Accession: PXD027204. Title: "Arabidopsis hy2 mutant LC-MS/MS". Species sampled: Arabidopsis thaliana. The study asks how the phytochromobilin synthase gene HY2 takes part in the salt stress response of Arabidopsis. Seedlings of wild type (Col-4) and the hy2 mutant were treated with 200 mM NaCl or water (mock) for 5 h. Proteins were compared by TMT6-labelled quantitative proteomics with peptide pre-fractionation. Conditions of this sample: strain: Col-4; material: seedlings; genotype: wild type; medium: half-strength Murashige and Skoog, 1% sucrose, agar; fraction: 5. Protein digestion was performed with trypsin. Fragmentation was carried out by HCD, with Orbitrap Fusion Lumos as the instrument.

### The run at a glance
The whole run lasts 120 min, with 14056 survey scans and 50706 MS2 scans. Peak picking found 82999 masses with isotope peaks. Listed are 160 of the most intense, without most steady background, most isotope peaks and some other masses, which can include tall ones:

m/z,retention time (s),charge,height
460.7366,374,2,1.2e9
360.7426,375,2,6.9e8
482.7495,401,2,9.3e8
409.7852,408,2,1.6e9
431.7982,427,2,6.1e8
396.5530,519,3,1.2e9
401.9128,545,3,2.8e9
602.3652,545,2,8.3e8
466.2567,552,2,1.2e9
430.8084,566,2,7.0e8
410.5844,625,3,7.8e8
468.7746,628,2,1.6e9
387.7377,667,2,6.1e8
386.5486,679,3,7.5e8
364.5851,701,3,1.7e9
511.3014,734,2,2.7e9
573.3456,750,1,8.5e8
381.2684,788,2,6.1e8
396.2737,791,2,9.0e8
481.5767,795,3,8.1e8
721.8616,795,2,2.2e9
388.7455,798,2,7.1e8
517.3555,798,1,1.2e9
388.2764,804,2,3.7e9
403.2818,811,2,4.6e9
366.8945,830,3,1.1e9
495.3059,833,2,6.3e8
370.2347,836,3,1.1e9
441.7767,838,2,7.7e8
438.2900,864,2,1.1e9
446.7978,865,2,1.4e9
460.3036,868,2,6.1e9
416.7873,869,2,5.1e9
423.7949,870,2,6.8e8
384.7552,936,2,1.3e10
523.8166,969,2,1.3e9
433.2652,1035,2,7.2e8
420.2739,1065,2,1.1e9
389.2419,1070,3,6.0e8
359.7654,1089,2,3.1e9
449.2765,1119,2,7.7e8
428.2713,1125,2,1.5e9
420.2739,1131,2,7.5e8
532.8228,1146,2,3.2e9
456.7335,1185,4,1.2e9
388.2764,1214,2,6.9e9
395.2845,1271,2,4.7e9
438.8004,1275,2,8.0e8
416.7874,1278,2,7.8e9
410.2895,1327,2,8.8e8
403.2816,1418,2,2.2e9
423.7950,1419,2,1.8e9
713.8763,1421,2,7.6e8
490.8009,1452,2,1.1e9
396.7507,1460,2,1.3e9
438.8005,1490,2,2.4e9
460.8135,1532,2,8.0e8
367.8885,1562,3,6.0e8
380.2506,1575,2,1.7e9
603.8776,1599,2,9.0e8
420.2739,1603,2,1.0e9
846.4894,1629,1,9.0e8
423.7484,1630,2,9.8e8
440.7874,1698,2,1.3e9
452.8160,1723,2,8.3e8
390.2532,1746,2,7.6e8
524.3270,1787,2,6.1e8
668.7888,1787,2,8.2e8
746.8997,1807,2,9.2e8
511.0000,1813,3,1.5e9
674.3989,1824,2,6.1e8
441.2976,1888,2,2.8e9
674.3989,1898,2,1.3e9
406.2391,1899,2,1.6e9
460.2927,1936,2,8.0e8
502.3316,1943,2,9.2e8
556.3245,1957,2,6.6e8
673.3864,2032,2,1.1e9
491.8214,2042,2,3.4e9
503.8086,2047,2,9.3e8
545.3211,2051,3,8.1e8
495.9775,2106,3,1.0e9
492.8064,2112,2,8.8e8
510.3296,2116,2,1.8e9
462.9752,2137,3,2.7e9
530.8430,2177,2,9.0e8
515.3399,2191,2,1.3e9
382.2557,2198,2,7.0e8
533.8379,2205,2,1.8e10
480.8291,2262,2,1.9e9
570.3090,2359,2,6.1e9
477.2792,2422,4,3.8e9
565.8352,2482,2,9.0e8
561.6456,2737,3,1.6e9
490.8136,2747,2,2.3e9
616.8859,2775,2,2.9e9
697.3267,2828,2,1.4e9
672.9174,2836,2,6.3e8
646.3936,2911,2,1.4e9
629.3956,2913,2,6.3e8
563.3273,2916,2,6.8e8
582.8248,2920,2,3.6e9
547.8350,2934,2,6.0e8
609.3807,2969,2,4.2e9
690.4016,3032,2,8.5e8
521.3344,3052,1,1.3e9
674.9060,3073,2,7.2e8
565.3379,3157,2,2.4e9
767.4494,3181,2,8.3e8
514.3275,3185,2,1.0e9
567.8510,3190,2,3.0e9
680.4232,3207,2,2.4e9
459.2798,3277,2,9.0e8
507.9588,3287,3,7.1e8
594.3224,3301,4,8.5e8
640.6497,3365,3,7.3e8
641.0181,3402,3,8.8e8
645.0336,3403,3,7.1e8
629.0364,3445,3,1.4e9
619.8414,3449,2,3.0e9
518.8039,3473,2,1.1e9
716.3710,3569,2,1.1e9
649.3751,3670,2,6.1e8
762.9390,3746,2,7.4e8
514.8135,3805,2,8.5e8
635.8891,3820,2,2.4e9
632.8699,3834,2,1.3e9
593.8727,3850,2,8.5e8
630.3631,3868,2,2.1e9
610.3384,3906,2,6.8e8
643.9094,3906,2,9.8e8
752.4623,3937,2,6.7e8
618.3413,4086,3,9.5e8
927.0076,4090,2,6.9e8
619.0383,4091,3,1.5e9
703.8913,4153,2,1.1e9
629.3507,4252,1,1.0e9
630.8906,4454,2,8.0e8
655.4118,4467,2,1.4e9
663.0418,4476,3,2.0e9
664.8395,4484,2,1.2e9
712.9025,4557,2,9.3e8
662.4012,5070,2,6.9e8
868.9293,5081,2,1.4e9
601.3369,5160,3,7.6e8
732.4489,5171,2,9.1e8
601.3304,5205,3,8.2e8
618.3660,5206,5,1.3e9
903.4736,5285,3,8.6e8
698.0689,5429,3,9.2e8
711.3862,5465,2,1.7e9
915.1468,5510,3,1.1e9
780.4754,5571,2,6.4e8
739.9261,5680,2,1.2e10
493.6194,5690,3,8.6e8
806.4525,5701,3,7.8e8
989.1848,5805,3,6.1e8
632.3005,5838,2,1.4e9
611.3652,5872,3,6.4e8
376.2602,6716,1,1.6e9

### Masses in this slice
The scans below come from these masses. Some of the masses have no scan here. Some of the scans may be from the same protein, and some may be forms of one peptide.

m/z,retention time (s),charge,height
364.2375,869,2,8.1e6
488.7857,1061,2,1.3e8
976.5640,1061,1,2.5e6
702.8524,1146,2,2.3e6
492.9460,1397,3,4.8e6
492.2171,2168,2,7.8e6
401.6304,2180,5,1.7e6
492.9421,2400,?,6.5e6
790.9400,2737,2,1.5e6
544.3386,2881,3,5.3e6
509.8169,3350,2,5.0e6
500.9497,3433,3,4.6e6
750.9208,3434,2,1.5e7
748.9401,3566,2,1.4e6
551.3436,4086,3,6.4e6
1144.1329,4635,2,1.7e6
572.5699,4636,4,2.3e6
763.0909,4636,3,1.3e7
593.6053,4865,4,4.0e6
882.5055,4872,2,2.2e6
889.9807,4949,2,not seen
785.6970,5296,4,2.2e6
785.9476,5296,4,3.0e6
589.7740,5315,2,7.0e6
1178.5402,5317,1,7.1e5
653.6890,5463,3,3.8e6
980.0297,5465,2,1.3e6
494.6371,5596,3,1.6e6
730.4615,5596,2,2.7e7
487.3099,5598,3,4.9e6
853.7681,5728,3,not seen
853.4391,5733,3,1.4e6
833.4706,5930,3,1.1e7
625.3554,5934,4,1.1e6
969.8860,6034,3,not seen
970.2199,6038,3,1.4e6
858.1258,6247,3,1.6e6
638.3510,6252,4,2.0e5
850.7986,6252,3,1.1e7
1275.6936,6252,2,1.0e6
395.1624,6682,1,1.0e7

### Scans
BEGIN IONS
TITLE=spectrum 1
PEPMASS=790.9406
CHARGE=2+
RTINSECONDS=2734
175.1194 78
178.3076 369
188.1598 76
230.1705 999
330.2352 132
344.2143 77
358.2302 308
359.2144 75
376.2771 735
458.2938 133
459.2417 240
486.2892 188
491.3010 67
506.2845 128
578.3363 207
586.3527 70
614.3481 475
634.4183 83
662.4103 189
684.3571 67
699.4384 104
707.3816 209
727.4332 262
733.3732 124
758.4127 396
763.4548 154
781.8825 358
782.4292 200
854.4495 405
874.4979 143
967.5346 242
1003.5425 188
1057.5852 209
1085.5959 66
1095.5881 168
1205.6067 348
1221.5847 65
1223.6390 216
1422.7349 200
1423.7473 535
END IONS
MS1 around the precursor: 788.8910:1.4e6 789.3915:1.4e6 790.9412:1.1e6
Proposed sequence: (tmt)-QQQIFESDK(tmt), 99%
Protein: Importin beta-like SAD2 (SAD2, F4IRR2)
Peak labels:
y1	376.28
y2	491.30
y3	578.34
y4	707.38
y5	854.45
y6	967.53
y7	1095.59
b1	358.23
b2	486.29
b3	614.35
b4	727.43
b5	874.50
b6	1003.54
b8	1205.61
a1	330.24
a2	458.29
a3	586.35
a4	699.44
parent-NH3++	782.43
cleaved tag	230.17

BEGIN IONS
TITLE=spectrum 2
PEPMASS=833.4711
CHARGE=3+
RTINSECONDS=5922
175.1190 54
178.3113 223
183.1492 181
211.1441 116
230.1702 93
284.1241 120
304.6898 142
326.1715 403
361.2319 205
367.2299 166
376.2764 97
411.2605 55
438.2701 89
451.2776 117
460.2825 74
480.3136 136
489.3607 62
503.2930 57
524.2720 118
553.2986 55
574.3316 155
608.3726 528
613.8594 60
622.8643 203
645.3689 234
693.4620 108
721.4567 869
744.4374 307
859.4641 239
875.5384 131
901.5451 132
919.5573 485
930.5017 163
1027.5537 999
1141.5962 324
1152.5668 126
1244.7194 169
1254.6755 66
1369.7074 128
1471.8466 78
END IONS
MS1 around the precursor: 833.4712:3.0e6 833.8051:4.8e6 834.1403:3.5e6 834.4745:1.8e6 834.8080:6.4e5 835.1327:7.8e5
Proposed sequence: (tmt)-HLQLPTPIDINPADVAATLNR, 99%
Protein: hypothetical protein (AT9943_LOCUS13494, A0A7G2EWY9)
Peak labels:
y1	175.12
y4	503.29
y5	574.33
y6	645.37
y7	744.44
y8	859.46
y9	930.50
y10	1027.55
y11	1141.60
y12	1254.68
y13	1369.71
b1	367.23
b2	480.31
b3	608.37
b3++	304.69
b4	721.46
b4++	361.23
b6	919.56
b6++	460.28
b9	1244.72
b9++	622.86
b11	1471.85
b6-H2O	901.55
b6-H2O++	451.28
b9-H2O++	613.86
a4	693.46
internal LP-CO	183.15
internal LP	211.14
internal PAD	284.12
internal PID	326.17
internal PTPID	524.27
internal PIDIN	553.30
cleaved tag	230.17

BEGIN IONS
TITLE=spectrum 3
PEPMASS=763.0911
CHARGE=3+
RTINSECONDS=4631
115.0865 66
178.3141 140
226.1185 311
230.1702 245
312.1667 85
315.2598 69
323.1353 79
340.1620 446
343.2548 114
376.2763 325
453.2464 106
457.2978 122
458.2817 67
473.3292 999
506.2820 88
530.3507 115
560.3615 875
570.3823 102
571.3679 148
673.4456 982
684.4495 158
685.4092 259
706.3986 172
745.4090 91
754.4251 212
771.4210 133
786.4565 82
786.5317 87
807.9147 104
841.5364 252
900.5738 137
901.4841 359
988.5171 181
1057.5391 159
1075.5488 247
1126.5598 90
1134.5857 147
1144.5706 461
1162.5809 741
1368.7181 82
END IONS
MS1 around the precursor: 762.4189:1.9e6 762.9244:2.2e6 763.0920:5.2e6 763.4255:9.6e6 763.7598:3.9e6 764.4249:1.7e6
Proposed sequence: (tmt)-LNIDTDSSSPQNIISPK(tmt), 99%
Protein: hypothetical protein (AT9943_LOCUS13494, A0A7G2EWY9)
Peak labels:
y1	376.28
y2	473.33
y3	560.36
y4	673.45
y5	786.53
y6	900.57
b1	343.25
b2	457.30
b3	570.38
b4	685.41
b5	786.46
b6	901.48
b7	988.52
b8	1075.55
b9	1162.58
b8-H2O	1057.54
b9-H2O	1144.57
a1	315.26
a9	1134.59
internal PQ	226.12
internal PQN	340.16
internal PQNI	453.25
cleaved tag	230.17
Further peaks fit a co-eluting peptide: (tmt)-EVLIPITPGK(tmt) (2+), giving b2 458.28, y3 530.35, b3 571.37, b4 684.45, y6 841.54

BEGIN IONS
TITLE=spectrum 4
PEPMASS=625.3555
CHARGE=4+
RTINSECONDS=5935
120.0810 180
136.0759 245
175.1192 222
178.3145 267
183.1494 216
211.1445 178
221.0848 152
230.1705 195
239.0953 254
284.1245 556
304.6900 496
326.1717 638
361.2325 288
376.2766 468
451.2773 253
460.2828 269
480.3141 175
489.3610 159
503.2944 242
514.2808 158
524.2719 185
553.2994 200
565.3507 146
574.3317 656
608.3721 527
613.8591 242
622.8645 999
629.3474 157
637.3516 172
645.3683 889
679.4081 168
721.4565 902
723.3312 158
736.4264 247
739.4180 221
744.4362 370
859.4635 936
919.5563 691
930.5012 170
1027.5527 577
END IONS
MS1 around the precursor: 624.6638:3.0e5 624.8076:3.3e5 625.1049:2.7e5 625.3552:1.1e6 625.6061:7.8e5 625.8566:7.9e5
The same neutral mass as scan 2, at another charge and at about the same time. Shared peaks include scan 2's y1, y4, y5, y6, y7, y8, y9 and y10.
Proposed sequence: (tmt)-HLQLPTPIDINPADVAATLNR, 99%
Protein: hypothetical protein (AT9943_LOCUS13494, A0A7G2EWY9)
Peak labels:
y1	175.12
y4	503.29
y5	574.33
y6	645.37
y7	744.44
y8	859.46
y9	930.50
y10	1027.55
y10++	514.28
b2	480.31
b3	608.37
b3++	304.69
b4	721.46
b4++	361.23
b6	919.56
b6++	460.28
b8++	565.35
b9++	622.86
b10++	679.41
b11++	736.43
b6-H2O++	451.28
b9-H2O++	613.86
internal LP-CO	183.15
internal LP	211.14
internal PAD	284.12
internal PID	326.17
internal PTPID	524.27
internal PIDIN	553.30
internal PTPIDI	637.35
cleaved tag	230.17

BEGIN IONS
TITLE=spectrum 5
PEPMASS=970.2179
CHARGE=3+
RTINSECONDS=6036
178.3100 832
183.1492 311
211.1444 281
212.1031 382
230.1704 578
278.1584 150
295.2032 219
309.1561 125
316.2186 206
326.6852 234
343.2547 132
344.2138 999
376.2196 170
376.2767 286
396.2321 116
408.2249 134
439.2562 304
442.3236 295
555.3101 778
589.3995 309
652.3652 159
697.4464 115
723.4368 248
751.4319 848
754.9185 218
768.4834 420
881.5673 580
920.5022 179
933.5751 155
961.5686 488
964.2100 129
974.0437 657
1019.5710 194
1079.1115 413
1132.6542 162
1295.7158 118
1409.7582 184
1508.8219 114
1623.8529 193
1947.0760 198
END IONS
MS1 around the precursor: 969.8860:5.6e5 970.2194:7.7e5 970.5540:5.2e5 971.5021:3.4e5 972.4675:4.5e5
Proposed sequence: (tmt)-NPNPVPIPLIDVNYLVESDGRK(tmt) via the M+1 peak, 99%
Protein: hypothetical protein (AT9943_LOCUS9383, A0A7G2EKA0)
Peak labels:
y1	376.28
y3	589.40
y3++	295.20
y5++	396.23
y6	920.50
y7	1019.57
y8	1132.65
y9	1295.72
y10	1409.76
y11	1508.82
y11++	754.92
y12	1623.85
y15	1947.08
y15++	974.04
y17++	1079.11
b1	344.21
b3	555.31
b4	652.37
b5	751.43
b7	961.57
a1	316.22
a5	723.44
a7	933.58
parent-NH3+++	964.21
internal PI-CO	183.15
internal PI	211.14
internal PN	212.10
internal PNP	309.16
internal PNPV	408.22
internal PLID	439.26
cleaved tag	230.17

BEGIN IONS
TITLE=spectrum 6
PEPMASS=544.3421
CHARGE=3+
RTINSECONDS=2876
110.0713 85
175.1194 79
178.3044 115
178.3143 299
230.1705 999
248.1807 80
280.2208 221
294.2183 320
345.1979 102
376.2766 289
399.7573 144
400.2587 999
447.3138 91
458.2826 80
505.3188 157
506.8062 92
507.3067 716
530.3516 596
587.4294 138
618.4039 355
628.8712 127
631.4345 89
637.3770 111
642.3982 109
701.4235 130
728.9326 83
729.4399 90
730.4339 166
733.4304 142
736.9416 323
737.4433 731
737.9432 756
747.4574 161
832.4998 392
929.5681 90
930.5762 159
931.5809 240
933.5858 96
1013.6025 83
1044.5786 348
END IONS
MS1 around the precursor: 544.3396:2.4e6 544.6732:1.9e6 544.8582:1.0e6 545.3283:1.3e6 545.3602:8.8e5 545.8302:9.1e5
Proposed sequence: (tmt)-K(tmt)PDVDIEK(tmt), 90%
Protein: hypothetical protein (AT9943_LOCUS9383, A0A7G2EKA0)
Peak labels:
y1	376.28
y2	505.32
y3	618.40
y4	733.43
y5	832.50
y7	1044.58
b1	587.43
b1++	294.22
b3++	400.26
b5	1013.60
b5++	507.31
cleaved tag	230.17

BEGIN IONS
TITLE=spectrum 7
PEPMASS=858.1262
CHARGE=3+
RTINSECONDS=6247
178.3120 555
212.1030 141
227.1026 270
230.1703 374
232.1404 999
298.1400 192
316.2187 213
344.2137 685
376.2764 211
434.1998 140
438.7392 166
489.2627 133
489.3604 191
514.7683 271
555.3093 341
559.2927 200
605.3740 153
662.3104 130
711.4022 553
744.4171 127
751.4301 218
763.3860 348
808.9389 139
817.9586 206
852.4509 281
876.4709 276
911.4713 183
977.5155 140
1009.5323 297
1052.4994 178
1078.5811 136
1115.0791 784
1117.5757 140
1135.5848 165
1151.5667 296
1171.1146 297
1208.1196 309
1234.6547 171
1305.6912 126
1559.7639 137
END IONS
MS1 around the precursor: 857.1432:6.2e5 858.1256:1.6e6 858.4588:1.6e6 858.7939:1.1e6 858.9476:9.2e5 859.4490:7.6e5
Proposed sequence: (tmt)-NPNPVPIPLIDVNYLVESDGR with a sodium ion in place of a proton (+21.982 Da); the site is not settled, 40%
Protein: hypothetical protein (AT9943_LOCUS9383, A0A7G2EKA0), if the peptide is right
Peak labels:
y2	232.14
y4	434.20
y6	662.31
y9	1052.50
y10	1151.57
y16++	911.47
y18++	1009.53
y20++	1115.08
b1	344.21
b3	555.31
b5	751.43
a1	316.22
parent-NH3+++	852.45
internal PN	212.10
cleaved tag	230.17

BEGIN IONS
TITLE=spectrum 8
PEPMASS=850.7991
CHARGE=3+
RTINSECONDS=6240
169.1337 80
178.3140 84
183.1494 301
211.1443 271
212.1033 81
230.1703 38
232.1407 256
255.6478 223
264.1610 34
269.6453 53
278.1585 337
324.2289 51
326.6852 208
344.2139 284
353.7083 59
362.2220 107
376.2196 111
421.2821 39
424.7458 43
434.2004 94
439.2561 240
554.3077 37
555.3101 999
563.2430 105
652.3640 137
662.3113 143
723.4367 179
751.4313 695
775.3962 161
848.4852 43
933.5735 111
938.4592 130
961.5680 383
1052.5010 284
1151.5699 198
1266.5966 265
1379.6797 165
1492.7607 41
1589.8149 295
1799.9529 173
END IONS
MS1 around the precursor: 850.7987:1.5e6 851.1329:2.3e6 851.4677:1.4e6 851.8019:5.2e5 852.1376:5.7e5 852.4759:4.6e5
Proposed sequence: (tmt)-NPNPVPIPLIDVNYLVESDGR, 99%
Protein: hypothetical protein (AT9943_LOCUS9383, A0A7G2EKA0)
Peak labels:
y2	232.14
y4	434.20
y5	563.24
y6	662.31
y7	775.40
y8	938.46
y9	1052.50
y10	1151.57
y11	1266.60
y12	1379.68
y13	1492.76
y14	1589.81
y16	1799.95
b1	344.21
b3	555.31
b4	652.36
b5	751.43
b6	848.49
b7	961.57
a5	723.44
a7	933.57
internal PI-CO	183.15
internal PI	211.14
internal PN	212.10
internal IPL	324.23
internal PIPL	421.28
internal PLID	439.26
cleaved tag	230.17

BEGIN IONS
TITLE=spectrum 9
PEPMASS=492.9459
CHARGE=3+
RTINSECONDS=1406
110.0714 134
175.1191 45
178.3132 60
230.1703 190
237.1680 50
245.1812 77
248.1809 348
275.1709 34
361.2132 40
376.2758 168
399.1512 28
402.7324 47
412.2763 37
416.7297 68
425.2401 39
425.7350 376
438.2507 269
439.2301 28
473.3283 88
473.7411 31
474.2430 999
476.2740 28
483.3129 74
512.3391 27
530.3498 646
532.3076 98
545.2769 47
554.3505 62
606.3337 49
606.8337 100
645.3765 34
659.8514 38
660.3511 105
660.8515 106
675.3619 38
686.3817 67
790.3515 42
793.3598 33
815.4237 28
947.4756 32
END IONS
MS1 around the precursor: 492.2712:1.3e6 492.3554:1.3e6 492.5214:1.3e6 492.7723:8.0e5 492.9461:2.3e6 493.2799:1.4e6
Proposed sequence: (tmt)-YRPGEN(deam)GPK(tmt), 99%
Protein: Nuclear pore complex protein NUP98A (NUP98A, Q8RY25)
Peak labels:
y1	376.28
y2	473.33
y2++	237.17
y3	530.35
y4	645.38
b2++	275.17
b5++	416.73
b6	947.48
b6++	474.24
y3-H2O	512.34
b2-NH3	532.31
b4-NH3	686.38
b5-NH3	815.42
internal PGEN(deam)	399.15
cleaved tag	230.17

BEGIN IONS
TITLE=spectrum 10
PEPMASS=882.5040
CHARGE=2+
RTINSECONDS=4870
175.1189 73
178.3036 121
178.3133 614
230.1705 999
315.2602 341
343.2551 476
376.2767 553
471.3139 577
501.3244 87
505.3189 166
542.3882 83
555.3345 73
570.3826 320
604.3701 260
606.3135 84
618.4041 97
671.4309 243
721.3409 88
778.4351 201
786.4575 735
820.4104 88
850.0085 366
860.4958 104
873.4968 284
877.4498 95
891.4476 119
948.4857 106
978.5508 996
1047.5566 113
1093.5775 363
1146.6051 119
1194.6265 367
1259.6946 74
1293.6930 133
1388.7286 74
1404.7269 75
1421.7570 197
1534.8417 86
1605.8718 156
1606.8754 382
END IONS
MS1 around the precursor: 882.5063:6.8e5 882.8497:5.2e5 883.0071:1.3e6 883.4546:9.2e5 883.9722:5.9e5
Proposed sequence: (tmt)-IQVTN(deam)SIC(cam)IEK(tmt), 99%
Protein: T10O22.4 (Q9LM39)
Peak labels:
y1	376.28
y2	505.32
y3	618.40
y4	778.44
y6	978.55
y7	1093.58
y8	1194.63
y9	1293.69
y10	1421.76
b1	343.26
b2	471.31
b3	570.38
b4	671.43
b5	786.46
b6	873.50
b8	1146.61
b9	1259.69
b10	1388.73
y10-NH3	1404.73
a1	315.26
a3	542.39
cleaved tag	230.17

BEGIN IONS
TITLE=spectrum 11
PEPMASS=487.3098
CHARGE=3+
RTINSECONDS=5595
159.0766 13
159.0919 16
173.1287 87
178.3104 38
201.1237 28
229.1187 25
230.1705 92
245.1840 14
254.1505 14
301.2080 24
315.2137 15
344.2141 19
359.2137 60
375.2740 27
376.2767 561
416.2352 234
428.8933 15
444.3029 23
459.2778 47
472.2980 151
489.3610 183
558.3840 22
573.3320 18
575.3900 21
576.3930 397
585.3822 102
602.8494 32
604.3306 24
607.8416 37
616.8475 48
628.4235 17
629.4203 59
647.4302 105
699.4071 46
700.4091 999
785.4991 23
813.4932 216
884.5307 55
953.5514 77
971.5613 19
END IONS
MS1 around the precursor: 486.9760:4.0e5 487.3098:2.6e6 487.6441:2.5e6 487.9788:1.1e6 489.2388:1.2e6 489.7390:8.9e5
Proposed sequence: (tmt)-ELLDLASIK(tmt), 99%
Protein: hypothetical protein (AT9943_LOCUS13494, A0A7G2EWY9)
Peak labels:
y1	376.28
y2	489.36
y2++	245.18
y3	576.39
y4	647.43
b1	359.21
b2	472.30
b3	585.38
b4	700.41
b5	813.49
b6	884.53
b7	971.56
y3-H2O	558.38
y4-H2O	629.42
y4-H2O++	315.21
b7-H2O	953.55
a2	444.30
a5	785.50
internal AS	159.08
internal SI-CO	173.13
internal SI	201.12
internal LD	229.12
cleaved tag	230.17

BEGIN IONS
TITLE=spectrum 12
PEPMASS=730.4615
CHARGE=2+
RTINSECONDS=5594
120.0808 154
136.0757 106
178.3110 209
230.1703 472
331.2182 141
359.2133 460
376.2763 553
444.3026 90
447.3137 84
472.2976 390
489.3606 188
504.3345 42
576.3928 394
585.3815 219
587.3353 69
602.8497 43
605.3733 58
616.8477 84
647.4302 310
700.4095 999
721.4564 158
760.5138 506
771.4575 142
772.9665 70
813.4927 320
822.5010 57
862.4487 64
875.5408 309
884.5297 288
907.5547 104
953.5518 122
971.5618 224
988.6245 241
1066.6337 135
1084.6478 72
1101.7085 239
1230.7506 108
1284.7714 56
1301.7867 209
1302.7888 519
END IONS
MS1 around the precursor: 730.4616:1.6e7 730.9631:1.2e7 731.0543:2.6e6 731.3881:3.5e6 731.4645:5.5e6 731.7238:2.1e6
The same neutral mass as scan 11, in a different charge state and at about the same time. The peaks in common include scan 11's b4, b5, b6, b7, y1, y2, y3 and y4.
Proposed sequence: (tmt)-ELLDLASIK(tmt), 99%
Protein: hypothetical protein (AT9943_LOCUS13494, A0A7G2EWY9)
Peak labels:
y1	376.28
y2	489.36
y3	576.39
y4	647.43
y5	760.51
y6	875.54
y7	988.62
y8	1101.71
b1	359.21
b2	472.30
b3	585.38
b4	700.41
b5	813.49
b6	884.53
b7	971.56
b8	1084.65
b7-H2O	953.55
b8-H2O	1066.63
a1	331.22
a2	444.30
parent-H2O++	721.46
cleaved tag	230.17

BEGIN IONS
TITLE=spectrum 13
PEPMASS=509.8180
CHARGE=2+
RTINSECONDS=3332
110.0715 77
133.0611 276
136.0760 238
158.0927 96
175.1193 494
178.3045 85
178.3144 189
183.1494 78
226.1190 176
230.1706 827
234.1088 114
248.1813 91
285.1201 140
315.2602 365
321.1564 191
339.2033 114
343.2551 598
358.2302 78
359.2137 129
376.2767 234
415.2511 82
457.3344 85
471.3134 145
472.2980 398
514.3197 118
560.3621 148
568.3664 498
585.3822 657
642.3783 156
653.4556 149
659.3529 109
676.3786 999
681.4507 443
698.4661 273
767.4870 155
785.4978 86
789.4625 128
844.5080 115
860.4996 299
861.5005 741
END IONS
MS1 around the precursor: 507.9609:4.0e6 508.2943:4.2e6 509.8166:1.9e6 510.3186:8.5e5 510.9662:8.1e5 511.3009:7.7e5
Proposed sequence: (tmt)-IGAPYLR, 40%
Protein: Protein FRIABLE 1 (FRB1, Q9LFC6), if the peptide is right
Peak labels:
y1	175.12
y6	676.38
b1	343.26
b3	471.31
b4	568.37
b6	844.51
y1-NH3	158.09
y6-NH3	659.35
a1	315.26
internal GAP	226.12
Y immonium	136.08
cleaved tag	230.17

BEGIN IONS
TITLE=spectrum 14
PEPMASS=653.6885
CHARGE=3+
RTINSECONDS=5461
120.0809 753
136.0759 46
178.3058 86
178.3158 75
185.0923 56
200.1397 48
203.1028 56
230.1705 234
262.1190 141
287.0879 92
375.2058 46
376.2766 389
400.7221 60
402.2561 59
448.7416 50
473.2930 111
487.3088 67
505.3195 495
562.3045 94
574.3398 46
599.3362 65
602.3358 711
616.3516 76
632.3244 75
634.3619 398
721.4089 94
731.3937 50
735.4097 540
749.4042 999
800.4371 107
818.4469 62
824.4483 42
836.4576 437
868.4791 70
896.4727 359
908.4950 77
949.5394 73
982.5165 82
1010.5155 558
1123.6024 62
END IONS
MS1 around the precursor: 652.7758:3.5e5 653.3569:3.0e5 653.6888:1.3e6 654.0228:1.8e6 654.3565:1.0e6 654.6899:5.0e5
Proposed sequence: (tmt)-TAAEFFNLTTEEK(tmt), 99%
Protein: 2-oxoglutarate (2OG) and Fe(II)-dependent oxygenase superfamily protein (At3g19000, Q9LJ66)
Peak labels:
y1	376.28
y2	505.32
y3	634.36
y4	735.41
y5	836.46
y6	949.54
b2	402.26
b3	473.29
b4	602.34
b5	749.40
b6	896.47
b7	1010.52
b8	1123.60
y2-H2O	487.31
y3-H2O	616.35
y5-H2O	818.45
b5-H2O	731.39
a4	574.34
a5	721.41
a6	868.48
a7	982.52
internal TT-H2O	185.09
internal TT	203.10
internal FN	262.12
internal FNL	375.21
F immonium	120.08
cleaved tag	230.17

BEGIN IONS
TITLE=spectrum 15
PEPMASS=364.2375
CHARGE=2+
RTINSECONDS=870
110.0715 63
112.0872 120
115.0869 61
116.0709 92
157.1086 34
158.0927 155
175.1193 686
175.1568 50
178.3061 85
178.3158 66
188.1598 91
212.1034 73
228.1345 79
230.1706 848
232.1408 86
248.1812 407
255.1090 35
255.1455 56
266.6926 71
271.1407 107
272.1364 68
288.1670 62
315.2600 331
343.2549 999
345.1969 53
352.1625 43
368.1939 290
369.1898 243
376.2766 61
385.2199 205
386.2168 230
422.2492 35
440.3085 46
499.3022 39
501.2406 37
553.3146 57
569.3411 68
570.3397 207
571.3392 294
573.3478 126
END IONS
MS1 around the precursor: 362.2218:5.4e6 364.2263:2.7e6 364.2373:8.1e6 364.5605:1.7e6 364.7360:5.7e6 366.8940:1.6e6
Proposed sequence: unidentified

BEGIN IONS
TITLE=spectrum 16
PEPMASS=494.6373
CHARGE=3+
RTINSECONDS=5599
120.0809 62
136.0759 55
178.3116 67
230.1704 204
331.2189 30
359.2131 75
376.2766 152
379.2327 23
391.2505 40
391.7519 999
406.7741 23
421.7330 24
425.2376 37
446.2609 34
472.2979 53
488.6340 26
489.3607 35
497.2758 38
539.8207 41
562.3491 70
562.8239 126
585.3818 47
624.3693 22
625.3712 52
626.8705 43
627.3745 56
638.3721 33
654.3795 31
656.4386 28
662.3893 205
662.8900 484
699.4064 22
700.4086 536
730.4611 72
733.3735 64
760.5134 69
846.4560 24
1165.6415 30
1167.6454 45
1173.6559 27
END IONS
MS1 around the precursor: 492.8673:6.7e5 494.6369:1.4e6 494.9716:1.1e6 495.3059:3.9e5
Proposed sequence: (tmt)-EIAMRYLK(tmt), 40% / (tmt)-ELLDLASIK(tmt), carrying a sodium ion in place of a proton (+21.982 Da) at an undetermined site, 20%
Another sequence also explains some of the peaks.
Peak labels for the first candidate:
y1	376.28
y2	489.36
y7++	562.35
b1	359.21
b2	472.30
b6++	497.28
a1	331.22
parent-H2O+++	488.63
Y immonium	136.08
cleaved tag	230.17

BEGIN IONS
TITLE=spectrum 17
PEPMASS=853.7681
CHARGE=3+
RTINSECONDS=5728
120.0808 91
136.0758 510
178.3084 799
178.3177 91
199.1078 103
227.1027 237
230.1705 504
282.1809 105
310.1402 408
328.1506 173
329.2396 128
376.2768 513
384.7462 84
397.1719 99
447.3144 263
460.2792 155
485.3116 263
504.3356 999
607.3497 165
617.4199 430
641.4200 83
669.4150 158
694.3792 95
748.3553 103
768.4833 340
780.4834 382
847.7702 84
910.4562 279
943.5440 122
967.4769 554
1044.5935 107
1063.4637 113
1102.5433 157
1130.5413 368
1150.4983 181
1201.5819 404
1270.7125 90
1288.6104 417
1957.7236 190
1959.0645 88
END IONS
Proposed sequence: (tmt)-VMFSTDGYASPETYYLGAK(tmt) via the M+1 peak, 99%
Protein: hypothetical protein (AT9943_LOCUS13494, A0A7G2EWY9)
Peak labels:
y1	376.28
y2	447.31
y3	504.34
y4	617.42
y5	780.48
y6	943.54
y7	1044.59
b1	329.24
b2	460.28
b3	607.35
b4	694.38
b6	910.46
b7	967.48
b8	1130.54
b9	1201.58
b10	1288.61
a8	1102.54
internal PE-CO	199.11
internal PE	227.10
internal PET-H2O	310.14
internal PET	328.15
F immonium	120.08
Y immonium	136.08
cleaved tag	230.17

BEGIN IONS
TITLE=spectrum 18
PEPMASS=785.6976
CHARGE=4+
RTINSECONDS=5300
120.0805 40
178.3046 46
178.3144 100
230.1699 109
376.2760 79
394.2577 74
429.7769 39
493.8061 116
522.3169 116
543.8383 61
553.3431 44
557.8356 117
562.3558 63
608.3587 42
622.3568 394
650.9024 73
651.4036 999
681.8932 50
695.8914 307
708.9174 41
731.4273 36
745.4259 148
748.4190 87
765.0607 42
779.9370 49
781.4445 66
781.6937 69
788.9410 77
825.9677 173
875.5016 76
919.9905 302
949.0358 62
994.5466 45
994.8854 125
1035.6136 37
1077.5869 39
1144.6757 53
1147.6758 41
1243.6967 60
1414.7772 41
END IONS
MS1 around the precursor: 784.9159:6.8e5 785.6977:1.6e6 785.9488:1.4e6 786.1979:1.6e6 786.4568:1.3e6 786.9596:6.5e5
Proposed sequence: (tmt)-K(tmt)AEAQGAEFVSFDPVK(tmt)GEWK(tmt), 99%
Protein: Nuclear pore complex protein NUP98A (NUP98A, Q8RY25)
Peak labels:
y1	376.28
y2	562.36
y4	748.42
y5++	553.34
y7++	651.40
y8++	708.92
y10++	825.97
y11++	875.50
y12++	949.04
y15++	1077.59
b3++	394.26
b4++	429.78
b5++	493.81
b6++	522.32
b7++	557.84
b8	1243.70
b8++	622.36
b9++	695.89
b10++	745.43
b11++	788.94
b13++	919.99
b11-H2O++	779.94
parent-NH3++++	781.44
F immonium	120.08
cleaved tag	230.17
parent-NH3++++ isotope	781.69

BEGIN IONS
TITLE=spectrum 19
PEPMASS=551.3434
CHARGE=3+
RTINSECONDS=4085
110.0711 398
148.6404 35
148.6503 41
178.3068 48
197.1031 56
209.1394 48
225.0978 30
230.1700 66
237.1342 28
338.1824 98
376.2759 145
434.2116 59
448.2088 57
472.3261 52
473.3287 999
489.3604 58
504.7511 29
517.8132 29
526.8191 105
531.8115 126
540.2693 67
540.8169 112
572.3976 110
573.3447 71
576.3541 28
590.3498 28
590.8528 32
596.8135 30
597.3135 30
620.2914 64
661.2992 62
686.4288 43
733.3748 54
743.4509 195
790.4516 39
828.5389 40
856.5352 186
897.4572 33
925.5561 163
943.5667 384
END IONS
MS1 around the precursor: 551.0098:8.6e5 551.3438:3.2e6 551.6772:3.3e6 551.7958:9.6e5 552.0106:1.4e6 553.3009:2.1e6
Proposed sequence: (tmt)-TIELGLSHVPK(tmt), 99%
Protein: hypothetical protein (AT9943_LOCUS10349, A0A7G2EIS1)
Peak labels:
y1	376.28
y2	473.33
y3	572.40
b3	573.34
b4	686.43
b5	743.45
b6	856.54
b7	943.57
b8++	540.82
b9++	590.35
b7-H2O	925.56
b8-H2O++	531.81
a6	828.54
internal SH-CO	197.10
internal HV-CO	209.14
internal SH	225.10
internal HV	237.13
internal LSH	338.18
H immonium	110.07
cleaved tag	230.17
b9++ isotope	590.85

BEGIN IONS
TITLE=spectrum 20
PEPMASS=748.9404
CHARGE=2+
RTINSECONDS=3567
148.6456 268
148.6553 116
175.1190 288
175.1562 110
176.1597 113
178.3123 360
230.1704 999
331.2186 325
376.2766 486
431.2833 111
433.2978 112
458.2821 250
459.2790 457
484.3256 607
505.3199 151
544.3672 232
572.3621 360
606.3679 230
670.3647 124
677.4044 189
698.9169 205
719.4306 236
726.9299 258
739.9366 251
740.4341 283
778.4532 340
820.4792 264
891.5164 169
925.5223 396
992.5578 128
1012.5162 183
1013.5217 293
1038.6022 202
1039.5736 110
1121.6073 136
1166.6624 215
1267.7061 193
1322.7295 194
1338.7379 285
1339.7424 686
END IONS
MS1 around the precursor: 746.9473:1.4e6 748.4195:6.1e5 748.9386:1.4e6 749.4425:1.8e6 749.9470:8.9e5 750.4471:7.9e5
Proposed sequence: (tmt)-TQLFTATEK(tmt), 99%
Protein: hypothetical protein (AT9943_LOCUS5192, A0A7G2E1J7)
Peak labels:
y1	376.28
y2	505.32
y3	606.37
y4	677.40
y5	778.45
y6	925.52
y7	1038.60
y8	1166.66
b1	331.22
b2	459.28
b3	572.36
b4	719.43
b5	820.48
b6	891.52
b7	992.56
b8	1121.61
a2	431.28
a3	544.37
parent-H2O++	739.94
parent-NH3++	740.43
cleaved tag	230.17

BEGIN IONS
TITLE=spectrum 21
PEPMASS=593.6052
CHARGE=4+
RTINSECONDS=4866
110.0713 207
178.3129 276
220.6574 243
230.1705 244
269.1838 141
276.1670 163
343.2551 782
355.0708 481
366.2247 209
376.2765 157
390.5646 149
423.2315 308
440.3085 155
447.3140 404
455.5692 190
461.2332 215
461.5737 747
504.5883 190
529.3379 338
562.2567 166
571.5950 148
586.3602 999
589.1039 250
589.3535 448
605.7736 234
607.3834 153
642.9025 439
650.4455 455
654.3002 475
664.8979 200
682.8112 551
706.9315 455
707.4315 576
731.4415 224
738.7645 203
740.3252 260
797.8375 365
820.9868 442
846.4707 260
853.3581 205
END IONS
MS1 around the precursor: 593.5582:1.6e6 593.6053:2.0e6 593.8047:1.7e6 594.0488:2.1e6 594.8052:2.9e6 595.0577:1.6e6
Proposed sequence: (tmt)-K(tmt)LEVENIQIDHFK(tmt)A, 99%
Protein: 2-oxoglutarate (2OG) and Fe(II)-dependent oxygenase superfamily protein (At3g19000, Q9LJ66)
Peak labels:
y2	447.31
y4	731.44
y4++	366.22
y5	846.47
b5++	529.34
b6++	586.36
b7++	642.90
b8++	706.93
b10++	820.99
parent-H2O++++	589.10
parent-NH3++++	589.35
H immonium	110.07
cleaved tag	230.17
b8++ isotope	707.43

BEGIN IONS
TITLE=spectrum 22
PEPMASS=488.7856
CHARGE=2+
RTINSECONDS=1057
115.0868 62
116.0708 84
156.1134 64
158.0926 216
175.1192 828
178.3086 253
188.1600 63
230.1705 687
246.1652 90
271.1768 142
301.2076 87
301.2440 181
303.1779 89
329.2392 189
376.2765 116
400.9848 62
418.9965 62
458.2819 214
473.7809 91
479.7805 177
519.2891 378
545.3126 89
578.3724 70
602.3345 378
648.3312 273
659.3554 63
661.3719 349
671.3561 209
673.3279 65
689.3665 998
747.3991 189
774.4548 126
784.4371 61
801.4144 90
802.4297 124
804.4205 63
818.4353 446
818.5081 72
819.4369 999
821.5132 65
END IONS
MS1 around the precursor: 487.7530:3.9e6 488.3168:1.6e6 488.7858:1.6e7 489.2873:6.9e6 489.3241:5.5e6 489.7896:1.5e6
Proposed sequence: (tmt)-VESGSIR, 99%
Protein: T10O22.4 (Q9LM39)
Peak labels:
y1	175.12
y5	519.29
y6	648.33
b1	329.24
b2	458.28
b3	545.31
b4	602.33
b5	689.37
y1-NH3	158.09
y2-NH3	271.18
b5-H2O	671.36
b6-H2O	784.44
a1	301.24
a5	661.37
parent-H2O++	479.78
cleaved tag	230.17

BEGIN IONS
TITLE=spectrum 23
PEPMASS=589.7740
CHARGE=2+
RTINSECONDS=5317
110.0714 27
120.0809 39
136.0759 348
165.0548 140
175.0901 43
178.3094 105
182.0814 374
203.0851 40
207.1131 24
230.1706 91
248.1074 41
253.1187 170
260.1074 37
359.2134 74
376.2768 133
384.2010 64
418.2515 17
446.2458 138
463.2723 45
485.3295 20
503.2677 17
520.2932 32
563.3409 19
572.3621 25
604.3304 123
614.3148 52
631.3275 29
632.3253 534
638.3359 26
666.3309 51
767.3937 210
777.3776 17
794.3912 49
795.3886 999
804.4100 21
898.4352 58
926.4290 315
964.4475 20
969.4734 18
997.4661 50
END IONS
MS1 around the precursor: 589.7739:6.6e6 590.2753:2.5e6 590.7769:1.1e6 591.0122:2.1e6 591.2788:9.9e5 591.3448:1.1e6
Proposed sequence: (tmt)-ESWYMAY, 99%
Protein: T10O22.4 (Q9LM39)
Peak labels:
y1	182.08
y2	253.12
b1	359.21
b2	446.25
b3	632.33
b4	795.39
b5	926.43
b6	997.47
b3-H2O	614.31
b4-H2O	777.38
a2	418.25
a3	604.33
a4	767.39
a5	898.44
a6	969.47
internal MA-CO	175.09
internal MA	203.09
Y immonium	136.08
cleaved tag	230.17

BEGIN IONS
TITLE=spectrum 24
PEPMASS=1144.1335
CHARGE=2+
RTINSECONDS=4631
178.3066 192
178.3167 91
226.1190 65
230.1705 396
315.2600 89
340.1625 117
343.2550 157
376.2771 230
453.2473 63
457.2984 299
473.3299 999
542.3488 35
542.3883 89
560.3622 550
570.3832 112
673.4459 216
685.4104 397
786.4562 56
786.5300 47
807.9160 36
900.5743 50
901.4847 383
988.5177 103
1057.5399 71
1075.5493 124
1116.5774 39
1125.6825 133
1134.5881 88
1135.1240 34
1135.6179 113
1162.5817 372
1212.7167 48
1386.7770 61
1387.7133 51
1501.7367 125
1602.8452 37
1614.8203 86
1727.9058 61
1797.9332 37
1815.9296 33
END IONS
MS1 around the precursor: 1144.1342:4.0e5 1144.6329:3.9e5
Same neutral mass as scan 3, at another charge and at about the same time. The peaks in common include that scan's b8, b9, y1, y2, y3, y4, y5 and y6.
Proposed sequence: (tmt)-LNIDTDSSSPQNIISPK(tmt), 99%
Protein: hypothetical protein (AT9943_LOCUS13494, A0A7G2EWY9)
Peak labels:
y1	376.28
y2	473.33
y3	560.36
y4	673.45
y5	786.53
y6	900.57
y8	1125.68
y9	1212.72
y11	1386.78
y13	1602.85
b1	343.26
b2	457.30
b3	570.38
b4	685.41
b5	786.46
b6	901.48
b7	988.52
b8	1075.55
b9	1162.58
b12	1501.74
b13	1614.82
b14	1727.91
y3-H2O	542.35
b8-H2O	1057.54
a1	315.26
a3	542.39
a9	1134.59
parent-H2O++	1135.12
parent-NH3++	1135.62
internal PQ	226.12
internal PQN	340.16
internal PQNI	453.25
cleaved tag	230.17

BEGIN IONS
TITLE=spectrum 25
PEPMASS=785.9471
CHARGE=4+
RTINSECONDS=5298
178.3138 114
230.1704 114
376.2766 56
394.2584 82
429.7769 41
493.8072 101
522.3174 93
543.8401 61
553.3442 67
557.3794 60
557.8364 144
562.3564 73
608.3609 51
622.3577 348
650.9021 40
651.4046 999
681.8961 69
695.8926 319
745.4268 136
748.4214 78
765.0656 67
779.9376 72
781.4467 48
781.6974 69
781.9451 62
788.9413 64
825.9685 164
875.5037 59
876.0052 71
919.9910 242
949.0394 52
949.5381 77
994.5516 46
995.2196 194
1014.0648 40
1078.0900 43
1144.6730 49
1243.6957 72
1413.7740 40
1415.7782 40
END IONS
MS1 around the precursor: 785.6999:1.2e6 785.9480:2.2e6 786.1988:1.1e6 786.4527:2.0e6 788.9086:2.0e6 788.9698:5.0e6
Proposed sequence: (tmt)-K(tmt)AEAQGAEFVSFDPVK(tmt)GEWK(tmt) via the M+1 peak, 99%
Protein: Nuclear pore complex protein NUP98A (NUP98A, Q8RY25)
Peak labels:
y1	376.28
y2	562.36
y4	748.42
y5++	553.34
y7++	651.40
y10++	825.97
y11++	875.50
y12++	949.04
b3++	394.26
b4++	429.78
b5++	493.81
b6++	522.32
b7++	557.84
b8++	622.36
b9++	695.89
b10++	745.43
b11++	788.94
b13++	919.99
b11-H2O++	779.94
parent-NH3++++	781.45
cleaved tag	230.17
parent-NH3++++ isotope	781.70
parent-NH3++++ 2nd isotope	781.95
y11++ isotope	876.01
y12++ isotope	949.54

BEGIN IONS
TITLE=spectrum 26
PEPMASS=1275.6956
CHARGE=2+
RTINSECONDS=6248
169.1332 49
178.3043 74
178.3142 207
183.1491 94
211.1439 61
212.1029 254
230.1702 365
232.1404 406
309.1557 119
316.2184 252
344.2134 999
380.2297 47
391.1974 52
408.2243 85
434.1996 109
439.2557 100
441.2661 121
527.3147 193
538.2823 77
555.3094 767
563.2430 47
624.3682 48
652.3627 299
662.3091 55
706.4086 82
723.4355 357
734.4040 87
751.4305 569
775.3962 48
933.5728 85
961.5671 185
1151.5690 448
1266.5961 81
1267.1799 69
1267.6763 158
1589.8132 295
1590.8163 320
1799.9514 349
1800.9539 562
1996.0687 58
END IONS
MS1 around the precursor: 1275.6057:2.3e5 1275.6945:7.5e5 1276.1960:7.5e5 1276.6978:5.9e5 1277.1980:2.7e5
The same neutral mass as scan 8, in a different charge state and at about the same time. The peaks in common include that scan's y4, y5, y6, y7, y10, y11, y14 and y16.
Proposed sequence: (tmt)-NPNPVPIPLIDVNYLVESDGR, 99%
Protein: hypothetical protein (AT9943_LOCUS9383, A0A7G2EKA0)
Peak labels:
y2	232.14
y4	434.20
y5	563.24
y6	662.31
y7	775.40
y10	1151.57
y11	1266.60
y14	1589.81
y16	1799.95
y18	1996.07
b1	344.21
b2	441.27
b3	555.31
b4	652.36
b5	751.43
b7	961.57
b3-NH3	538.28
b5-NH3	734.40
a1	316.22
a3	527.31
a4	624.37
a5	723.44
a7	933.57
parent-NH3++	1267.18
internal PI-CO	183.15
internal PI	211.14
internal PN	212.10
internal PNP	309.16
internal NYL	391.20
internal PNPV	408.22
internal PLID	439.26
cleaved tag	230.17
parent-NH3++ isotope	1267.68
y14 isotope	1590.82
y16 isotope	1800.95

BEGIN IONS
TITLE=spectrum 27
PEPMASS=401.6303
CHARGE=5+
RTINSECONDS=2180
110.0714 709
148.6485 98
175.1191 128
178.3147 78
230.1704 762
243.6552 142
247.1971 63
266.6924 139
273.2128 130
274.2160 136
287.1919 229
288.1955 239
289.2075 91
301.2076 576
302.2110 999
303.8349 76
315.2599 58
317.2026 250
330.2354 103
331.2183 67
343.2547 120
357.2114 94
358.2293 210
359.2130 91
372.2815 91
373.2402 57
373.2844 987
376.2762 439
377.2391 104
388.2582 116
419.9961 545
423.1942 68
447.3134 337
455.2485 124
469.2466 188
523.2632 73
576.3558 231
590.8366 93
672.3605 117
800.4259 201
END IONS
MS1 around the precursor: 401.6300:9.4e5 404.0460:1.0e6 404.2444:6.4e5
Proposed sequence: (tmt)-FHSAQHILAGHEAK(tmt), 99%
Protein: tRNAse Z TRZ4, mitochondrial (TRZ4, F4J1H7)
Peak labels:
y1	376.28
y2	447.31
y3	576.36
y4++	357.21
b1	377.24
b5	800.43
b6++	469.25
H immonium	110.07
cleaved tag	230.17

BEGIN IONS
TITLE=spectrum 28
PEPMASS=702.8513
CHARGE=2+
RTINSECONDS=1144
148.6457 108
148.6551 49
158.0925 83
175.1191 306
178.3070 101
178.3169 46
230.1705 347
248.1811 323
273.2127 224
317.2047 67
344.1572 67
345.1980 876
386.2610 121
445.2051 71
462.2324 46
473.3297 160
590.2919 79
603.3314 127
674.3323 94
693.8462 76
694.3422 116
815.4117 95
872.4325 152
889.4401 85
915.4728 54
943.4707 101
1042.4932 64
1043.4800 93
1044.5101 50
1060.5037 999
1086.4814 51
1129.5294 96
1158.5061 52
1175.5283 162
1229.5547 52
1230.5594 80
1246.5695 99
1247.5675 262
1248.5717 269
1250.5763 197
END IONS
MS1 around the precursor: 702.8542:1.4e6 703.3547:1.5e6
Proposed sequence: (tmt)-N(deam)GNGELGATGER, 99%
Protein: Nuclear pore complex protein NUP98A (NUP98A, Q8RY25)
Peak labels:
y1	175.12
y4	462.23
y6	590.29
y9	889.44
y11	1060.50
b1	345.20
b6	815.41
b7	872.43
b8	943.47
b9	1044.51
y1-NH3	158.09
y3-NH3	344.16
y4-NH3	445.21
y11-H2O	1042.49
y11-NH3	1043.48
a1	317.20
a8	915.47
parent-H2O++	693.85
parent-NH3++	694.34
cleaved tag	230.17

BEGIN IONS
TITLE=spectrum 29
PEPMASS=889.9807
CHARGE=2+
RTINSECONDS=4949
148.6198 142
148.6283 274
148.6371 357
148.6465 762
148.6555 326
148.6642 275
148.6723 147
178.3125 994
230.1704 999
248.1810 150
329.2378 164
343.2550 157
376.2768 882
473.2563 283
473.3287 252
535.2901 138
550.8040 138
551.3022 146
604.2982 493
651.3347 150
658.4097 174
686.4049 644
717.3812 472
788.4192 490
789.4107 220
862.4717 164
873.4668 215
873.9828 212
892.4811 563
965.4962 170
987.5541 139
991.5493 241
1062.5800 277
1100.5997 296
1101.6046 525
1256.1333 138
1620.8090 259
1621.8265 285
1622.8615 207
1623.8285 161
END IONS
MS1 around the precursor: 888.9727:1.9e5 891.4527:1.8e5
Proposed sequence: (tmt)-DGAMLAVGALC(cam)DK(tmt), 99%
Protein: Importin beta-like SAD2 (SAD2, F4IRR2)
Peak labels:
y1	376.28
y3	651.33
y6	892.48
y7	991.55
y8	1062.58
b3	473.26
b4	604.30
b5	717.38
b6	788.42
cleaved tag	230.17

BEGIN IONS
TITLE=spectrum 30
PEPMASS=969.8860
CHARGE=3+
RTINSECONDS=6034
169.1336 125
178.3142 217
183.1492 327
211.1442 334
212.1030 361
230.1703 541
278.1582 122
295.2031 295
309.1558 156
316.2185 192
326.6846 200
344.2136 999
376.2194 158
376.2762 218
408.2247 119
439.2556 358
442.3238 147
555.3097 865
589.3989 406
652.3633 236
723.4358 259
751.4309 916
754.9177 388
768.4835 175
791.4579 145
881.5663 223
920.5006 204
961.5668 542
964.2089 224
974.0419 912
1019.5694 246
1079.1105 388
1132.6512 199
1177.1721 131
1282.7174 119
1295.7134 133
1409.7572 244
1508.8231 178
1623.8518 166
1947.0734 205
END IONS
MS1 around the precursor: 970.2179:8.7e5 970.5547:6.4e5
Against scan 26, the neutral mass is about 357.26 Da heavier. Shared peaks include scan 26's b1, b3, b4, b5 and b7. Moved by the same mass: scan 26's y2 to 589.40 (y3 here), y4 to 791.46 (y5 here), y5 to 920.50 (y6 here), y6 to 1019.57 (y7 here), y7 to 1132.65 (y8 here).
Proposed sequence: (tmt)-NPNPVPIPLIDVNYLVESDGRK(tmt), 99%
Protein: hypothetical protein (AT9943_LOCUS9383, A0A7G2EKA0)
Peak labels:
y1	376.28
y3	589.40
y3++	295.20
y5	791.46
y6	920.50
y7	1019.57
y8	1132.65
y9	1295.71
y10	1409.76
y11	1508.82
y11++	754.92
y12	1623.85
y15	1947.07
y15++	974.04
y17++	1079.11
y19++	1177.17
y21++	1282.72
b1	344.21
b3	555.31
b4	652.36
b5	751.43
b7	961.57
a1	316.22
a5	723.44
parent-NH3+++	964.21
internal PI-CO	183.15
internal PI	211.14
internal PN	212.10
internal PNP	309.16
internal PNPV	408.22
internal PLID	439.26
cleaved tag	230.17

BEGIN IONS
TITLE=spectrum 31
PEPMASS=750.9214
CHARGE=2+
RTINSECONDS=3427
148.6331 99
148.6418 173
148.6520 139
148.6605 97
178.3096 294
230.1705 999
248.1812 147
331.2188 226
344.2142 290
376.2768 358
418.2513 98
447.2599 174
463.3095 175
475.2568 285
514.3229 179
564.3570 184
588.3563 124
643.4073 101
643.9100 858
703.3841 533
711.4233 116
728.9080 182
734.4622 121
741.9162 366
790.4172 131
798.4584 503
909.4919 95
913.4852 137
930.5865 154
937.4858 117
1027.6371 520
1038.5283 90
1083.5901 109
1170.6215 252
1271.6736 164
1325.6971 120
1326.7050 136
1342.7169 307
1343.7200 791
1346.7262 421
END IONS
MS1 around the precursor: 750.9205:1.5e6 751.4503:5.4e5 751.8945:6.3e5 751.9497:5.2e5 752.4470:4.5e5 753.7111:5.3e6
Proposed sequence: (tmt)-TSGLDSFTSK(tmt), 99%
Protein: hypothetical protein (AT9943_LOCUS13494, A0A7G2EWY9)
Peak labels:
y1	376.28
y2	463.31
y3	564.36
y4	711.42
y5	798.46
y6	913.49
y8	1083.59
y9	1170.62
b1	331.22
b2	418.25
b4	588.36
b5	703.38
b6	790.42
b7	937.49
b8	1038.53
a7	909.49
parent-H2O++	741.92
cleaved tag	230.17

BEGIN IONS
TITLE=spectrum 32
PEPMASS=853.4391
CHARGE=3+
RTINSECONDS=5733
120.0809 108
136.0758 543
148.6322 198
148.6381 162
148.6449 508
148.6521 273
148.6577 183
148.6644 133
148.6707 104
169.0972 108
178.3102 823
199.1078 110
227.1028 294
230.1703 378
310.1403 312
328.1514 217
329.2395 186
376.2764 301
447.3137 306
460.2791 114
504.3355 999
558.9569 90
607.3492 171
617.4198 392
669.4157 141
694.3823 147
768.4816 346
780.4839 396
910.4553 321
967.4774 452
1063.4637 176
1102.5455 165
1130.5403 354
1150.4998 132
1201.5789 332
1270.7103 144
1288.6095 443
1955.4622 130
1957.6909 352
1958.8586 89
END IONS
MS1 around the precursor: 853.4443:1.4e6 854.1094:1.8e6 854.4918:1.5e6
Proposed sequence: (tmt)-VMFSTDGYASPETYYLGAK(tmt), 99%
Protein: hypothetical protein (AT9943_LOCUS13494, A0A7G2EWY9)
Peak labels:
y1	376.28
y2	447.31
y3	504.34
y4	617.42
y5	780.48
b1	329.24
b2	460.28
b3	607.35
b4	694.38
b6	910.46
b7	967.48
b8	1130.54
b9	1201.58
b10	1288.61
a8	1102.55
internal PE-CO	199.11
internal PE	227.10
internal PET-H2O	310.14
internal PET	328.15
F immonium	120.08
Y immonium	136.08
cleaved tag	230.17
Further peaks fit a co-eluting peptide: (tmt)-TVPAAVPAIVFLSGGQSEEEATR (3+), giving b5 669.42, b6 768.48, y10 1063.46, y11 1150.50

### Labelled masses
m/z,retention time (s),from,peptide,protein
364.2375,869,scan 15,no label,-
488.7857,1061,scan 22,(tmt)-VESGSIR,T10O22.4 (Q9LM39)
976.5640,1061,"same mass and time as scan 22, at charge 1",(tmt)-VESGSIR,T10O22.4 (Q9LM39)
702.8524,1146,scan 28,(tmt)-N(deam)GNGELGATGER,NUP98A
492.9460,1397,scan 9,(tmt)-YRPGEN(deam)GPK(tmt),NUP98A
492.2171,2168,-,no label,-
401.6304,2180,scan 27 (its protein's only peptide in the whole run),(tmt)-FHSAQHILAGHEAK(tmt),TRZ4 (rests on one peptide)
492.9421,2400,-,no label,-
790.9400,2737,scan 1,(tmt)-QQQIFESDK(tmt),SAD2
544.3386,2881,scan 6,(tmt)-K(tmt)PDVDIEK(tmt),hypothetical protein (A0A7G2EKA0)
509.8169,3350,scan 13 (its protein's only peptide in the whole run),(tmt)-IGAPYLR (only a guess),"FRB1, if the peptide is right (rests on one peptide)"
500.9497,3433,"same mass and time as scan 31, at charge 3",(tmt)-TSGLDSFTSK(tmt),hypothetical protein (A0A7G2EWY9)
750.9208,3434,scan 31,(tmt)-TSGLDSFTSK(tmt),hypothetical protein (A0A7G2EWY9)
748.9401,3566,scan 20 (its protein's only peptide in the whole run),(tmt)-TQLFTATEK(tmt),hypothetical protein (A0A7G2E1J7) (rests on one peptide)
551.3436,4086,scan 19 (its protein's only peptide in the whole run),(tmt)-TIELGLSHVPK(tmt),hypothetical protein (A0A7G2EIS1) (rests on one peptide)
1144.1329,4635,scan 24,(tmt)-LNIDTDSSSPQNIISPK(tmt),hypothetical protein (A0A7G2EWY9)
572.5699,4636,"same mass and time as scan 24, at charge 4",(tmt)-LNIDTDSSSPQNIISPK(tmt),hypothetical protein (A0A7G2EWY9)
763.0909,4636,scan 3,(tmt)-LNIDTDSSSPQNIISPK(tmt),hypothetical protein (A0A7G2EWY9)
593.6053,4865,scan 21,(tmt)-K(tmt)LEVENIQIDHFK(tmt)A,2-oxoglutarate (2OG) and Fe(II)-dependent oxygenase superfamily protein (Q9LJ66)
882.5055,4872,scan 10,(tmt)-IQVTN(deam)SIC(cam)IEK(tmt),T10O22.4 (Q9LM39)
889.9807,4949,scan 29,(tmt)-DGAMLAVGALC(cam)DK(tmt),SAD2
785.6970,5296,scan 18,(tmt)-K(tmt)AEAQGAEFVSFDPVK(tmt)GEWK(tmt),NUP98A
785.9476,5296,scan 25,(tmt)-K(tmt)AEAQGAEFVSFDPVK(tmt)GEWK(tmt) via the M+1 peak,NUP98A
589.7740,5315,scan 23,(tmt)-ESWYMAY,T10O22.4 (Q9LM39)
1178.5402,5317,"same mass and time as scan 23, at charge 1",(tmt)-ESWYMAY,T10O22.4 (Q9LM39)
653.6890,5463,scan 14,(tmt)-TAAEFFNLTTEEK(tmt),2-oxoglutarate (2OG) and Fe(II)-dependent oxygenase superfamily protein (Q9LJ66)
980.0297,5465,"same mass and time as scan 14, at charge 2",(tmt)-TAAEFFNLTTEEK(tmt),2-oxoglutarate (2OG) and Fe(II)-dependent oxygenase superfamily protein (Q9LJ66)
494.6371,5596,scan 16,(tmt)-EIAMRYLK(tmt) (only a guess),-
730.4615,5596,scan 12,(tmt)-ELLDLASIK(tmt),hypothetical protein (A0A7G2EWY9)
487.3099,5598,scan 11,(tmt)-ELLDLASIK(tmt),hypothetical protein (A0A7G2EWY9)
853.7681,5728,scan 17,(tmt)-VMFSTDGYASPETYYLGAK(tmt) via the M+1 peak,hypothetical protein (A0A7G2EWY9)
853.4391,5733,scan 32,(tmt)-VMFSTDGYASPETYYLGAK(tmt),hypothetical protein (A0A7G2EWY9)
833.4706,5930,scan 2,(tmt)-HLQLPTPIDINPADVAATLNR,hypothetical protein (A0A7G2EWY9)
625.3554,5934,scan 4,(tmt)-HLQLPTPIDINPADVAATLNR,hypothetical protein (A0A7G2EWY9)
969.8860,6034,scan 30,(tmt)-NPNPVPIPLIDVNYLVESDGRK(tmt),hypothetical protein (A0A7G2EKA0)
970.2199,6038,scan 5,(tmt)-NPNPVPIPLIDVNYLVESDGRK(tmt) via the M+1 peak,hypothetical protein (A0A7G2EKA0)
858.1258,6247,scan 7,(tmt)-NPNPVPIPLIDVNYLVESDGR with a sodium ion in place of a proton (+21.982 Da) (unlocalised) (only a guess),"hypothetical protein (A0A7G2EKA0), if the peptide is right"
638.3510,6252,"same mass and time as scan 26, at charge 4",(tmt)-NPNPVPIPLIDVNYLVESDGR,hypothetical protein (A0A7G2EKA0)
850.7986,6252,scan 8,(tmt)-NPNPVPIPLIDVNYLVESDGR,hypothetical protein (A0A7G2EKA0)
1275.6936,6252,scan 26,(tmt)-NPNPVPIPLIDVNYLVESDGR,hypothetical protein (A0A7G2EKA0)
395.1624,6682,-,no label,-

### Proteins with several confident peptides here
- Scans 1 and 29: 2 peptides of Importin beta-like SAD2 (SAD2, F4IRR2). These scans cover residues 82-90 and 438-450 of its 1040 residues.
- Scans 2, 3, 4, 11, 12, 17, 24, 31 and 32: 5 peptides of hypothetical protein (AT9943_LOCUS13494, A0A7G2EWY9). These scans cover residues 121-130, 356-364, 366-384, 426-442 and 805-825 of its 880 residues.
- Scans 5, 6, 8, 26 and 30: 3 peptides of hypothetical protein (AT9943_LOCUS9383, A0A7G2EKA0). These scans cover residues 93-114 and 191-198 of its 335 residues. Scan 7 may belong here too.
- Scans 9, 18, 25 and 28: 3 peptides of Nuclear pore complex protein NUP98A (NUP98A, Q8RY25). These scans cover residues 735-743, 817-828 and 1002-1021 of its 1041 residues.
- Scans 10, 22 and 23: 3 peptides of T10O22.4 (Q9LM39). These scans cover residues 166-172, 388-394 and 571-581 of its 615 residues.
- Scans 14 and 21: 2 peptides of 2-oxoglutarate (2OG) and Fe(II)-dependent oxygenase superfamily protein (At3g19000, Q9LJ66). These scans cover residues 82-94 and 339-352 of its 352 residues.